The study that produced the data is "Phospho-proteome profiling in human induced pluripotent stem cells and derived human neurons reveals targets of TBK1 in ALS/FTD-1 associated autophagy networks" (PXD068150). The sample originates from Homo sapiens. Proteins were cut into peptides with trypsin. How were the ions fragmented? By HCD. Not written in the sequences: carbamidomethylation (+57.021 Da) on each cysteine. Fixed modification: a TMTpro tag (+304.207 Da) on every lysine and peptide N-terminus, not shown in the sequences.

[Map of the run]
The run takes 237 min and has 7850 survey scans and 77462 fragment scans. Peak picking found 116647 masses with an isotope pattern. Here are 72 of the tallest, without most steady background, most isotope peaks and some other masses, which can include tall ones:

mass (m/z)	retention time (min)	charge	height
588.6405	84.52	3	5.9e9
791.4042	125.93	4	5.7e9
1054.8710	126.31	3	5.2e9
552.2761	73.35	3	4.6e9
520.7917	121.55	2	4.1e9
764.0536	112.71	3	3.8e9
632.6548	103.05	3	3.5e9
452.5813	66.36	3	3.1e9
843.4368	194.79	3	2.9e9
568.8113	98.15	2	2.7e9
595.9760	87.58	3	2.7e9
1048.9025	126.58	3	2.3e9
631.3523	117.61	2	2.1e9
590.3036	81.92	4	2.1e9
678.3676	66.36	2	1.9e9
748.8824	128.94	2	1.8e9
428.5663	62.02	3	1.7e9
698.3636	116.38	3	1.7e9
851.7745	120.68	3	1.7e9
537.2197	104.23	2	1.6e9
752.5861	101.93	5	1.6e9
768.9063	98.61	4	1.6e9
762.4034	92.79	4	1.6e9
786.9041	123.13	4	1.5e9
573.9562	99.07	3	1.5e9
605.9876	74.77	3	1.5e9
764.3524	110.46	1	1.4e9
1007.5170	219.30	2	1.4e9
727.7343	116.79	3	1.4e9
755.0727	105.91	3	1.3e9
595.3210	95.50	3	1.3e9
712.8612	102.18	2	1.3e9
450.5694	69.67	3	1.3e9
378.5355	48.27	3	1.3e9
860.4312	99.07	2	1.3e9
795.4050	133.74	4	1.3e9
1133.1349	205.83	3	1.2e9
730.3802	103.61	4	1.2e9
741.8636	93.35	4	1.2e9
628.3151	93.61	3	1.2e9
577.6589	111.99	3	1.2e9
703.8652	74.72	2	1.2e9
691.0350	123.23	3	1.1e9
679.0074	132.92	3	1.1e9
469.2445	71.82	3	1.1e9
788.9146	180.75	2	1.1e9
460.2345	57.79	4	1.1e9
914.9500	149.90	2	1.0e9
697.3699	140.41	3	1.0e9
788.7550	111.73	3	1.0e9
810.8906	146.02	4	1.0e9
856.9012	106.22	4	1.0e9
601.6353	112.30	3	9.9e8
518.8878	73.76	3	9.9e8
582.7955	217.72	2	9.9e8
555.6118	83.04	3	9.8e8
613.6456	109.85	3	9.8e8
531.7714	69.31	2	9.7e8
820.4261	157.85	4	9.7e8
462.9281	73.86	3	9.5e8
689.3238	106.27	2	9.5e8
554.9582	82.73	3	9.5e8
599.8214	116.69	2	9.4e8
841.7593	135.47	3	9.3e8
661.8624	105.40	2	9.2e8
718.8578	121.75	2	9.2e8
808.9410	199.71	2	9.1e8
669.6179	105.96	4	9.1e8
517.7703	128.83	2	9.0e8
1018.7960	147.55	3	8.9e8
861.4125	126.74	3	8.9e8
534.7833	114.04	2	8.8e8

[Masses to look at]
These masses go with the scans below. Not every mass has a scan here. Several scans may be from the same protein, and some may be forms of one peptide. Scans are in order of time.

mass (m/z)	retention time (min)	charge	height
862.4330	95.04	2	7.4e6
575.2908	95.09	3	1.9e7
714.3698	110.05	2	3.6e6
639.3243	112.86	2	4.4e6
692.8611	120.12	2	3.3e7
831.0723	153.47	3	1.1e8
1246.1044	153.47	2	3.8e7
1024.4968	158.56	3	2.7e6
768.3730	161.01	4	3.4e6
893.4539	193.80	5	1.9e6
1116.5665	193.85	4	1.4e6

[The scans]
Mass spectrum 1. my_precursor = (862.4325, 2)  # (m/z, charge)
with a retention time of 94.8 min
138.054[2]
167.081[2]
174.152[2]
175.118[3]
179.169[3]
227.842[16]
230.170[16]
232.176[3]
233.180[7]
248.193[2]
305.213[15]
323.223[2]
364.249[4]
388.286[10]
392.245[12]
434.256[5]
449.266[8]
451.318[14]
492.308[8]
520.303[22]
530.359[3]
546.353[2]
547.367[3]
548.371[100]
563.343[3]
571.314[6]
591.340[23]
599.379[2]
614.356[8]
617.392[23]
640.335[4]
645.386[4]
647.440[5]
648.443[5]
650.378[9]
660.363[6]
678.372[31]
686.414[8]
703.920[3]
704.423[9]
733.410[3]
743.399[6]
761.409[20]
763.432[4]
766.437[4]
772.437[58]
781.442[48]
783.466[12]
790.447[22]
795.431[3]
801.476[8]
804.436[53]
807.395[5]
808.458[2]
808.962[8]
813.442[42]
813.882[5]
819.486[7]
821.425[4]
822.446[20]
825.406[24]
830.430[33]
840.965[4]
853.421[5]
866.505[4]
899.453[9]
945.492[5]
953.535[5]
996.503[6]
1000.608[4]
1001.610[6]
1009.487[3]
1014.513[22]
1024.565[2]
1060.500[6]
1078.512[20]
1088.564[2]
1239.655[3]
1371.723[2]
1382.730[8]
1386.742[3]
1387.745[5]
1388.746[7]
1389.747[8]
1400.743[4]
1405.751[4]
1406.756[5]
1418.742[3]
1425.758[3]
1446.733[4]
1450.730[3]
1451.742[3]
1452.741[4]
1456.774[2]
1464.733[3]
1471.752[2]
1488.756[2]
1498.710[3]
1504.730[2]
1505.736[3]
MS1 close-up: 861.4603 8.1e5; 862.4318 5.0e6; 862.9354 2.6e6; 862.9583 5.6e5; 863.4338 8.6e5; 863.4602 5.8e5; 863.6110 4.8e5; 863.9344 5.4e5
Annotation:
ion	m/z
y1	451.318
y2	548.371
y5	899.453
b1	392.245
b2	449.266
b3	520.303
b4	591.340
b5	678.372
b6	825.406
b8	1009.487
y2-H2O	530.359
y3-H3PO4	617.392
y4-H3PO4	704.423
y5-H3PO4	801.476
b5-H2O	660.363
b6-CH4SO	761.409
b6-H2O	807.395
b8-CH4SO	945.492
b9-H3PO4	1078.512
a1	364.249
a3	492.308
a4	563.343
a5	650.378
precursor-H3PO4 2+	813.442
precursor-CH4SO 2+	830.430
precursor-H2O 2+	853.421
tag ion	305.213
Proposed peptide: SGAASM(+15.99)PSS(+79.97)PK - 99%
From: Pleckstrin homology-like domain family B member 2 (PHLDB2, Q86SQ0)

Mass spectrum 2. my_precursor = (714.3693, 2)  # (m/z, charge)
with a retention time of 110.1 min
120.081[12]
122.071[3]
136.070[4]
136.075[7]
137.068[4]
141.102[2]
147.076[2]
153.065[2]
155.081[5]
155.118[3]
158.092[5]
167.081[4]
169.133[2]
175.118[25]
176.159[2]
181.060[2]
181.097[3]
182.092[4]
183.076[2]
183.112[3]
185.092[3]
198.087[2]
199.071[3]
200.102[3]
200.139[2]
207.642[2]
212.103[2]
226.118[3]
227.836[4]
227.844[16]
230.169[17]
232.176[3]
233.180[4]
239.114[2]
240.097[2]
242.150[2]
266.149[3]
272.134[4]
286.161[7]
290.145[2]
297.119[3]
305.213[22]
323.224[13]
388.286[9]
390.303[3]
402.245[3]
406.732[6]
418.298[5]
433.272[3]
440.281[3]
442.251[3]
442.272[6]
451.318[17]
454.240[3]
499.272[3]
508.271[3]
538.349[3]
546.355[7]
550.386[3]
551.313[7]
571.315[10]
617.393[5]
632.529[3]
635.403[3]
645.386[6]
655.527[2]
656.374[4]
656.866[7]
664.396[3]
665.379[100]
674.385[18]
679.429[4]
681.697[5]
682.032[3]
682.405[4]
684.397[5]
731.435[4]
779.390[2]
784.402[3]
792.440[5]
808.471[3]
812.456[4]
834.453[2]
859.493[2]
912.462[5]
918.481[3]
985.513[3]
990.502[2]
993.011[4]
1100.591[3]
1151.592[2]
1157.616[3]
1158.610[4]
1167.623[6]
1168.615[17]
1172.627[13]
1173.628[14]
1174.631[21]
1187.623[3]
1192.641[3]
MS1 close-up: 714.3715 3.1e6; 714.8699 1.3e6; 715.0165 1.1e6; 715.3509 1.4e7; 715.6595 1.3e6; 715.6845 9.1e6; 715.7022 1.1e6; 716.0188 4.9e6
Annotation:
ion	m/z
y1	175.118
y3	402.245
b1	418.298
b2	546.355
b3	617.393
b4	731.435
b5	859.493
y1-NH3	158.092
y2-NH3	272.134
y7-H3PO4	784.402
y8-H3PO4	912.462
a1	390.303
precursor-H3PO4 2+	665.379
tag ion	305.213
Proposed peptide: LQANQS(+79.97)LNR - 85%
From: DNA topoisomerase 3-alpha (TOP3A, Q13472)

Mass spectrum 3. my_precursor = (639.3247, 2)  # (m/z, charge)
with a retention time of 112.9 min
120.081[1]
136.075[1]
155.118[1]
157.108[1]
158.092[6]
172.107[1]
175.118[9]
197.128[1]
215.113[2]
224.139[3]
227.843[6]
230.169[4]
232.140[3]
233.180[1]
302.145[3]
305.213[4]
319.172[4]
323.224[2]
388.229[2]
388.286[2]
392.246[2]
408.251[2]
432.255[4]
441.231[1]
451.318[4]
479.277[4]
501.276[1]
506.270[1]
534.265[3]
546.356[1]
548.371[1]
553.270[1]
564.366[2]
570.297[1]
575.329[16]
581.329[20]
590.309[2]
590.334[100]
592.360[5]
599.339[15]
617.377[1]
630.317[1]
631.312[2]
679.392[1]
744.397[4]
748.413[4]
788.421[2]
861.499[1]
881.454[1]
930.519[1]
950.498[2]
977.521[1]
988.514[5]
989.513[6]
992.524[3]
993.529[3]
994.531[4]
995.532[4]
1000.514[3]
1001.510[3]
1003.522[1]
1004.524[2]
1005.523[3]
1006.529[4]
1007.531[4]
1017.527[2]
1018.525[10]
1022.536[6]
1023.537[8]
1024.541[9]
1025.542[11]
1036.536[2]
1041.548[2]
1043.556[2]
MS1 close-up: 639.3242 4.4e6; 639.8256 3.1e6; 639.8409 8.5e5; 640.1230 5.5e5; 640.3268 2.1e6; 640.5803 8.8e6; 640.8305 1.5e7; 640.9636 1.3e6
Annotation:
ion	m/z
y1	175.118
y2	232.140
y3	319.172
y4	432.255
b1	392.246
b2	479.277
b3	592.360
b4	679.392
y1-H2O	157.108
y1-NH3	158.092
y2-NH3	215.113
y3-NH3	302.145
y5-H3PO4	501.276
y8-H3PO4	788.421
b5-H3PO4	748.413
b6-H3PO4	861.499
a3	564.366
precursor-H3PO4 2+	590.334
precursor-H2O 2+	630.317
tag ion	305.213
Proposed peptide: SSISS(+79.97)ISGR - 98%
From: Pleckstrin homology-like domain family B member 2 (PHLDB2, Q86SQ0)

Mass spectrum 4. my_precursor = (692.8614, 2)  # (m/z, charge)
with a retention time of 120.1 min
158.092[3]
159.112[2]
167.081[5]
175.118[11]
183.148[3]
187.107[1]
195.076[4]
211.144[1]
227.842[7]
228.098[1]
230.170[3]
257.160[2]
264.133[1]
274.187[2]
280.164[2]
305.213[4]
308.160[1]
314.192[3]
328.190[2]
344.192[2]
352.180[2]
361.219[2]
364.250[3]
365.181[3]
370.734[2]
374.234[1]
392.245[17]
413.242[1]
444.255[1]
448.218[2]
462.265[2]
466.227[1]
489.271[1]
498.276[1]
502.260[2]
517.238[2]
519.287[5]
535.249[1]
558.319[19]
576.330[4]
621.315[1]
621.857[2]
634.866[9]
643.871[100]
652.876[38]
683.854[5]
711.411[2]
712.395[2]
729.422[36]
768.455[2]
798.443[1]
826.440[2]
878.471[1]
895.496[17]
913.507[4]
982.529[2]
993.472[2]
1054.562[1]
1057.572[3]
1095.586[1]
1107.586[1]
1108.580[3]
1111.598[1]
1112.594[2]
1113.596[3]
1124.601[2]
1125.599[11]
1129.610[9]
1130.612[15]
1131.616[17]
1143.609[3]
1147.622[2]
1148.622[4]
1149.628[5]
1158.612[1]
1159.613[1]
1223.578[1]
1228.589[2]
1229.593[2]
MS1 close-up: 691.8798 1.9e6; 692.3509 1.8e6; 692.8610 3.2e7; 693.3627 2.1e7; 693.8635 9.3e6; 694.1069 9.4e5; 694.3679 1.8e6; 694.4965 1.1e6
Annotation:
ion	m/z
y1	175.118
y2	274.187
y3	361.219
y4	462.265
y5	519.287
y7	729.422
y9	993.472
b1	392.245
y1-NH3	158.092
y2-NH3	257.160
y3-NH3	344.192
y4-H2O	444.255
y5-NH3	502.260
y7-H2O	711.411
y7-NH3	712.395
y8-H3PO4	798.443
y9-H3PO4	895.496
b3-H3PO4	558.319
b5-H3PO4	768.455
a1	364.250
precursor-H3PO4 2+	643.871
precursor-H2O 2+	683.854
SV-CO internal	159.112
PL-CO internal	183.148
SV internal	187.107
PL internal	211.144
tag ion	305.213
Proposed peptide: SPS(+79.97)PLGTSVR - 99%
From: Pleckstrin homology-like domain family B member 2 (PHLDB2, Q86SQ0)

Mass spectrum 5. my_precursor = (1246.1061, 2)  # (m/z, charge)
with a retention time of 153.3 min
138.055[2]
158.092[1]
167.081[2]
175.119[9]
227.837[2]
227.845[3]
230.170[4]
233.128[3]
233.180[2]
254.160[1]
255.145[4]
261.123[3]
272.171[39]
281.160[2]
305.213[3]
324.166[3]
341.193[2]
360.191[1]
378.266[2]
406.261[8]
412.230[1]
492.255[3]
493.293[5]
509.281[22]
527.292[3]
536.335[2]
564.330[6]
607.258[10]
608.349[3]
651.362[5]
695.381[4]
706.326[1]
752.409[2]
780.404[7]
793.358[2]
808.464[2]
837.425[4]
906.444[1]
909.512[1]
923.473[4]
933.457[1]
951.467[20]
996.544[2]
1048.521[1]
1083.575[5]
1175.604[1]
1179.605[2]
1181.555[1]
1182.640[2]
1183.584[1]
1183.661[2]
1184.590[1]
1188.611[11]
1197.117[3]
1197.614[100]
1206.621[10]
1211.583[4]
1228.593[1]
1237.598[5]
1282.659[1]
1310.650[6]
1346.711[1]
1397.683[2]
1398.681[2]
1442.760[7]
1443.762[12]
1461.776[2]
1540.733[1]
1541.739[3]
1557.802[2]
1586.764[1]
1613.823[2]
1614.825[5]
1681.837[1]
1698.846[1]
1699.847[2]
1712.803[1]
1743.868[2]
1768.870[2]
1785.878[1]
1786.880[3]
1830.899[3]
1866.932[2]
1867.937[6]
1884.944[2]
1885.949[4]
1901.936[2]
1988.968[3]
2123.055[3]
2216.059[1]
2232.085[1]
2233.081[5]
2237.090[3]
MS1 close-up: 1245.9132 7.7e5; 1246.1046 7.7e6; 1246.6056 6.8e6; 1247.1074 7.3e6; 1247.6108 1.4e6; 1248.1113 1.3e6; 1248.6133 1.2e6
Annotation:
ion	m/z
y1	175.119
y2	272.171
y5	607.258
y6	706.326
y7	793.358
y8	906.444
y11	1181.555
y14	1540.733
b1	406.261
b2	493.293
b3	564.330
b4	651.362
b5	780.404
b6	837.425
b7	951.467
b8	1048.521
b9	1211.583
b10	1310.650
b11	1397.683
b14	1698.846
b15	1785.878
b16	1884.944
y1-NH3	158.092
y2-H2O	254.160
y2-NH3	255.145
y3-H3PO4	341.193
y4-H3PO4	412.230
y5-H3PO4	509.281
y6-H3PO4	608.349
y7-H3PO4	695.381
y8-H3PO4	808.464
y9-H3PO4	909.512
y10-H3PO4	996.544
y11-H3PO4	1083.575
y12-H3PO4	1182.640
y14-H3PO4	1442.760
y16-H3PO4	1613.823
b7-H2O	933.457
b16-H2O	1866.932
a1	378.266
a3	536.335
a5	752.409
a7	923.473
a9	1183.584
a10	1282.659
precursor-H3PO4 2+	1197.117
precursor-NH3 2+	1237.598
PY-CO internal	233.128
PY internal	261.123
PYV internal	360.191
tag ion	305.213
a9 isotope	1184.590
b11 isotope	1398.681
y14-H3PO4 isotope	1443.762
Proposed peptide: TSASEGNPYVSSTLSVPAS(+79.97)PR - 99%
From: Pleckstrin homology-like domain family B member 2 (PHLDB2, Q86SQ0)

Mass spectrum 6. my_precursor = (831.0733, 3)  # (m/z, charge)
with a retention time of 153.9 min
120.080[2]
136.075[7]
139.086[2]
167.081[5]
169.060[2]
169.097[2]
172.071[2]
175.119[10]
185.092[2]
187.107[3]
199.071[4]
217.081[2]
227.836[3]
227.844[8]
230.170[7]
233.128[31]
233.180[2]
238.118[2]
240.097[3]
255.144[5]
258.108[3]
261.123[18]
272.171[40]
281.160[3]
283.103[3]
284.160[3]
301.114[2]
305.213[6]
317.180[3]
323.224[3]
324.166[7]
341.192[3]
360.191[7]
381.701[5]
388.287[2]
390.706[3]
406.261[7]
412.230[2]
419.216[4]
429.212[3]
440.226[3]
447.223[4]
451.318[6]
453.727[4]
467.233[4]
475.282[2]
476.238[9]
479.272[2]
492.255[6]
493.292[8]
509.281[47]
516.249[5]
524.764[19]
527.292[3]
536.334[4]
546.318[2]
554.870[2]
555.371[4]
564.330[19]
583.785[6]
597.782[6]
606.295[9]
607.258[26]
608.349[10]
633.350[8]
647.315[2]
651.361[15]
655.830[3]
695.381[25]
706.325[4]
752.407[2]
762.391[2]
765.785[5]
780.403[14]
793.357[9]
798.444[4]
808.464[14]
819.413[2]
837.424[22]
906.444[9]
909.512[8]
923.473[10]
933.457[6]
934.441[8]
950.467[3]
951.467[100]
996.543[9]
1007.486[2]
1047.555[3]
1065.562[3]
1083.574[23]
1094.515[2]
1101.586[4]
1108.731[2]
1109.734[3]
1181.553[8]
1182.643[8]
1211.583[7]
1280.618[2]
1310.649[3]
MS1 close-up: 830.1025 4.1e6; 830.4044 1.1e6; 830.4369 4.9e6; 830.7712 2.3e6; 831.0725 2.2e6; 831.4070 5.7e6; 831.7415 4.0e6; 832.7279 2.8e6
Same neutral mass as scan 5, in a different charge state. The peaks in common include that scan's b10, y1, y2, y5, y6, y7, y8 and y11.
Annotation:
ion	m/z
y1	175.119
y2	272.171
y5	607.258
y6	706.325
y7	793.357
y8	906.444
y8 2+	453.727
y9	1007.486
y10	1094.515
y11	1181.553
y12	1280.618
b1	406.261
b2	493.292
b3	564.330
b4	651.361
b5	780.403
b6	837.424
b7	951.467
b9	1211.583
b10	1310.649
y2-NH3	255.144
y3-H3PO4	341.192
y4-H3PO4	412.230
y5-H3PO4	509.281
y6-H3PO4	608.349
y7-H3PO4	695.381
y8-H3PO4	808.464
y9-H3PO4	909.512
y10-H3PO4	996.543
y11-H3PO4	1083.574
y12-H3PO4	1182.643
b2-H2O	475.282
b3-H2O	546.318
b4-H2O	633.350
b5-H2O	762.391
b6-H2O	819.413
b7-H2O	933.457
b7-NH3	934.441
a3	536.334
a5	752.407
a7	923.473
PA internal	169.097
GN internal	172.071
VS internal	187.107
SE-H2O internal	199.071
SE internal	217.081
PY-CO internal	233.128
PY internal	261.123
EGN-H2O internal	283.103
SVP internal	284.160
EGN internal	301.114
PYV internal	360.191
PYVS internal	447.223
Imm-Y	136.075
tag ion	305.213
Proposed peptide: TSASEGNPYVSSTLSVPAS(+79.97)PR - 99%
From: Pleckstrin homology-like domain family B member 2 (PHLDB2, Q86SQ0)

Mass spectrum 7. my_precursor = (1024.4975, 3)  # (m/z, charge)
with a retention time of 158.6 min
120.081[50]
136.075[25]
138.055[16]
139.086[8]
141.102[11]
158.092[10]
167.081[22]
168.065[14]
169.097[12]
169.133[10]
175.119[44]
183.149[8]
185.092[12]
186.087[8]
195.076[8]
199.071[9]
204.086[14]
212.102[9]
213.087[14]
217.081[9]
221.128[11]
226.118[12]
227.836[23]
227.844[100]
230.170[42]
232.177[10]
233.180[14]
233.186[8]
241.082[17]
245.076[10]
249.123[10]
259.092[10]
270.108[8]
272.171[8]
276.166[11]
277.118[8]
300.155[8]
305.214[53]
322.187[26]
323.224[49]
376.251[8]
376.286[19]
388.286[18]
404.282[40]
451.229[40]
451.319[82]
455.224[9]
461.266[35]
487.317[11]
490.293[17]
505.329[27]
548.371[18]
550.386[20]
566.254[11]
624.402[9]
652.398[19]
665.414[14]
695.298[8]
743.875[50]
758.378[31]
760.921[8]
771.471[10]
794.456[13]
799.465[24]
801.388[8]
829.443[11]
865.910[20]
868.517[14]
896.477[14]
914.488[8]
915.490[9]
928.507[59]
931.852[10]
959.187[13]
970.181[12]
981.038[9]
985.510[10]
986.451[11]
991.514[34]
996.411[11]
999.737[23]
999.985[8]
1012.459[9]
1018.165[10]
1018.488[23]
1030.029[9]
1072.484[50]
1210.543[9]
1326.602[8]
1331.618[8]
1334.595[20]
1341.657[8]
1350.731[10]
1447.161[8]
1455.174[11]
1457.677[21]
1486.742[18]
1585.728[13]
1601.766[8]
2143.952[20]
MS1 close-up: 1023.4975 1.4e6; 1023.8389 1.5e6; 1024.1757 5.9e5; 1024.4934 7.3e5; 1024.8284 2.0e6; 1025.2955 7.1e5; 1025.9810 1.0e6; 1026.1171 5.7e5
Annotation:
ion	m/z
y1	175.119
y2	322.187
y3	451.229
y3 2+	226.118
y4	566.254
y5	695.298
y10	1486.742
y10 2+	743.875
y11	1601.766
y11 2+	801.388
y12 2+	865.910
y17	2143.952
y17 2+	1072.484
y19 2+	1210.543
y21 2+	1334.595
b1	404.282
b2	505.329
b3	652.398
b4	799.465
b5	928.507
b10	1341.657
b12	1585.728
y1-NH3	158.092
y15-H2O 2+	986.451
b2-H2O	487.317
a1	376.286
a3	624.402
a4	771.471
precursor-H2O 3+	1018.488
Imm-F	120.081
tag ion	305.214
Proposed peptide: VTFFEPGSGDEN(+0.98)GTSNKEDEFR - 99%
From: Double-stranded RNA-binding protein Staufen homolog 1 (STAU1, O95793)

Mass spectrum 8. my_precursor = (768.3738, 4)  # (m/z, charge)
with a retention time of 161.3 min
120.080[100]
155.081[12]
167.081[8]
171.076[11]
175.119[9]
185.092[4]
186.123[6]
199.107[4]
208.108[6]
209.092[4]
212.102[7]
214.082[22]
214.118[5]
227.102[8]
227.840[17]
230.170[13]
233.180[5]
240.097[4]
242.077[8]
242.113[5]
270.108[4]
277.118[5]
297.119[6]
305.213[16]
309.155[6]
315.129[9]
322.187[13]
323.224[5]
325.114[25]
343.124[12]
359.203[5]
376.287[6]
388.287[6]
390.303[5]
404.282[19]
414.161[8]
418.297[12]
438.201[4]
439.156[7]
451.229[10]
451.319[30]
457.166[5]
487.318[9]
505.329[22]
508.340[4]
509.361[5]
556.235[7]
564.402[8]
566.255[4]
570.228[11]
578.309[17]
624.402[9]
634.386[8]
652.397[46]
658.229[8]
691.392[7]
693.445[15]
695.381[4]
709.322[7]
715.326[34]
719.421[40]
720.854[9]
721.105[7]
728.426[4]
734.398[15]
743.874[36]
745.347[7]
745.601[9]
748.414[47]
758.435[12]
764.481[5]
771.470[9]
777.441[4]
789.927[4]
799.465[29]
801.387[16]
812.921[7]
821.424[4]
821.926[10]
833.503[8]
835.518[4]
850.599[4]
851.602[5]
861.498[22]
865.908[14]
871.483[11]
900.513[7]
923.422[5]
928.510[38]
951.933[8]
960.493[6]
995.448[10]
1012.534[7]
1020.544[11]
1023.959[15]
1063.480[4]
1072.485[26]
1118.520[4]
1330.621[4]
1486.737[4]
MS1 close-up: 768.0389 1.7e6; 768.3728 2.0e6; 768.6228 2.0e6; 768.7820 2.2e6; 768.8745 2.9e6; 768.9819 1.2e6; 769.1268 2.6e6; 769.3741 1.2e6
Compared with scan 7, this peptide measures about 1.00 Da lighter. The peaks in common include scan 7's b4, b5, y1, y2, y3, y4, y10 and y10 2+.
Annotation:
ion	m/z
y1	175.119
y2	322.187
y3	451.229
y4	566.255
y10	1486.737
y10 2+	743.874
b1	404.282
b2	505.329
b3	652.397
b4	799.465
b5	928.510
y17-NH3 2+	1063.480
b2-H2O	487.318
b3-H2O	634.386
a1	376.287
a3	624.402
a4	771.470
a5	900.513
PGS internal	242.113
PGSGD internal	414.161
Imm-F	120.080
tag ion	305.213
Proposed peptide: VTFFEPGSGDENGTSNKEDEFR - 90%
From: Double-stranded RNA-binding protein Staufen homolog 1 (STAU1, O95793)

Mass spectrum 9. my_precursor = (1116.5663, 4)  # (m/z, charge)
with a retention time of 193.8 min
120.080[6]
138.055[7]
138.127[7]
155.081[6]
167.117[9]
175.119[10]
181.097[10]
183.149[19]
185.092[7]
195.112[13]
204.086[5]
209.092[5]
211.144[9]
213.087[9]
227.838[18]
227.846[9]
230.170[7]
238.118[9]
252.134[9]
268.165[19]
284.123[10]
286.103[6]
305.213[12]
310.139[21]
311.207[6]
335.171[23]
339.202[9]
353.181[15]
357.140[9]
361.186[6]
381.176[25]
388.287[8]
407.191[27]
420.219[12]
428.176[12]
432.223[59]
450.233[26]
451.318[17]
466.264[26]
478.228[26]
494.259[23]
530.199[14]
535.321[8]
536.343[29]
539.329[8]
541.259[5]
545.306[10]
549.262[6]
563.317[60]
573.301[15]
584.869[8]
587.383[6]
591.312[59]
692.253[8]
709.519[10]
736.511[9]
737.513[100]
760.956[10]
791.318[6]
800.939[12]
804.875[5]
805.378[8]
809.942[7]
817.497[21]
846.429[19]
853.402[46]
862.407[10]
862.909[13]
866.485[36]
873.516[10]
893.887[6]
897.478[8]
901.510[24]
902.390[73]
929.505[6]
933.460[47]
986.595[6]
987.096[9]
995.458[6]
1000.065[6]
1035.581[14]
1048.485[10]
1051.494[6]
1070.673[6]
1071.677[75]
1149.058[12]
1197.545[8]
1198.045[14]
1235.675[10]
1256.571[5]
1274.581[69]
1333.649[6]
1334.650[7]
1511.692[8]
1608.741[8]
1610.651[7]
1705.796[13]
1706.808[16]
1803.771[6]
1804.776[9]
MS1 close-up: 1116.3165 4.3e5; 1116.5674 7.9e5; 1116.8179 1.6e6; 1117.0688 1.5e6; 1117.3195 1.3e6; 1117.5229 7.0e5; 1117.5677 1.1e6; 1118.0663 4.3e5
Annotation:
ion	m/z
y1	175.119
y4	420.219
y5	549.262
y8	846.429
y9	933.460
y10	1048.485
y12	1274.581
y17	1803.771
y17 2+	902.390
y23 2+	1197.545
b1	737.513
b10 2+	809.942
b11 2+	866.485
b14 2+	1000.065
b15 2+	1035.581
y12-H2O	1256.571
y15-H3PO4	1511.692
y16-H3PO4	1608.741
y16-H3PO4 2+	804.875
y17-H3PO4	1705.796
y17-H3PO4 2+	853.402
y21-H3PO4 2+	1051.494
b5-H3PO4	1071.677
b5-H3PO4 2+	536.343
b6-H3PO4 2+	584.869
b10-H3PO4 2+	760.956
b10-H2O 2+	800.939
b11-H3PO4 2+	817.497
b15-H3PO4 2+	986.595
a1	709.519
PG internal	155.081
PP-CO internal	167.117
LP-CO internal	183.149
PS internal	185.092
PP internal	195.112
LP internal	211.144
PD internal	213.087
PPG internal	252.134
PLG internal	268.165
PDA internal	284.123
PPD internal	310.139
PLGA internal	339.202
PPSA internal	353.181
PPDA internal	381.176
PPPD internal	407.191
PPPSA internal	450.233
PPSAL internal	466.264
PPPDA internal	478.228
PPDAL internal	494.259
PPGT(+79.97)P internal	530.199
PPPSAL internal	563.317
PPPDAL internal	591.312
tag ion	305.213
y16-H3PO4 2+ isotope	805.378
b15-H3PO4 2+ isotope	987.096
y23 2+ isotope	1198.045
y17-H3PO4 isotope	1706.808
y17 isotope	1804.776
Proposed peptide: KPPGT(+79.97)PPPSALPLGAPPPDALPPGPT(+79.97)PEDSPSLETGSR - 90%
From: Golgi reassembly-stacking protein 1 (GORASP1, Q9BQQ3)

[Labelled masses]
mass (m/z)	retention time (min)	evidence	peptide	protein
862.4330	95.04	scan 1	SGAASM(+15.99)PSS(+79.97)PK	PHLDB2
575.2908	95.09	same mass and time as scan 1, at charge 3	SGAASM(+15.99)PSS(+79.97)PK	PHLDB2
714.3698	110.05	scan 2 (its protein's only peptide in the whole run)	LQANQS(+79.97)LNR	TOP3A (rests on one peptide)
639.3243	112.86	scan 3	SSISS(+79.97)ISGR	PHLDB2
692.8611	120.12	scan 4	SPS(+79.97)PLGTSVR	PHLDB2
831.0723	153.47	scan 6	TSASEGNPYVSSTLSVPAS(+79.97)PR	PHLDB2
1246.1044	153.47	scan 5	TSASEGNPYVSSTLSVPAS(+79.97)PR	PHLDB2
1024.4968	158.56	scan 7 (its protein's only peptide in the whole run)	VTFFEPGSGDEN(+0.98)GTSNKEDEFR	STAU1 (rests on one peptide)
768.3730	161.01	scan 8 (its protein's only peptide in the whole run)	VTFFEPGSGDENGTSNKEDEFR	STAU1 (rests on one peptide)
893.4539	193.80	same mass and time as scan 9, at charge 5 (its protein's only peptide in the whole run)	KPPGT(+79.97)PPPSALPLGAPPPDALPPGPT(+79.97)PEDSPSLETGSR	GORASP1 (rests on one peptide)
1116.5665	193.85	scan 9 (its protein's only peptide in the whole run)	KPPGT(+79.97)PPPSALPLGAPPPDALPPGPT(+79.97)PEDSPSLETGSR	GORASP1 (rests on one peptide)

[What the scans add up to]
- Scans 1, 3, 4, 5 and 6: 4 peptides of Pleckstrin homology-like domain family B member 2 (PHLDB2, Q86SQ0). These scans cover residues 71-80, 196-206, 316-336 and 414-422 of its 1253 residues.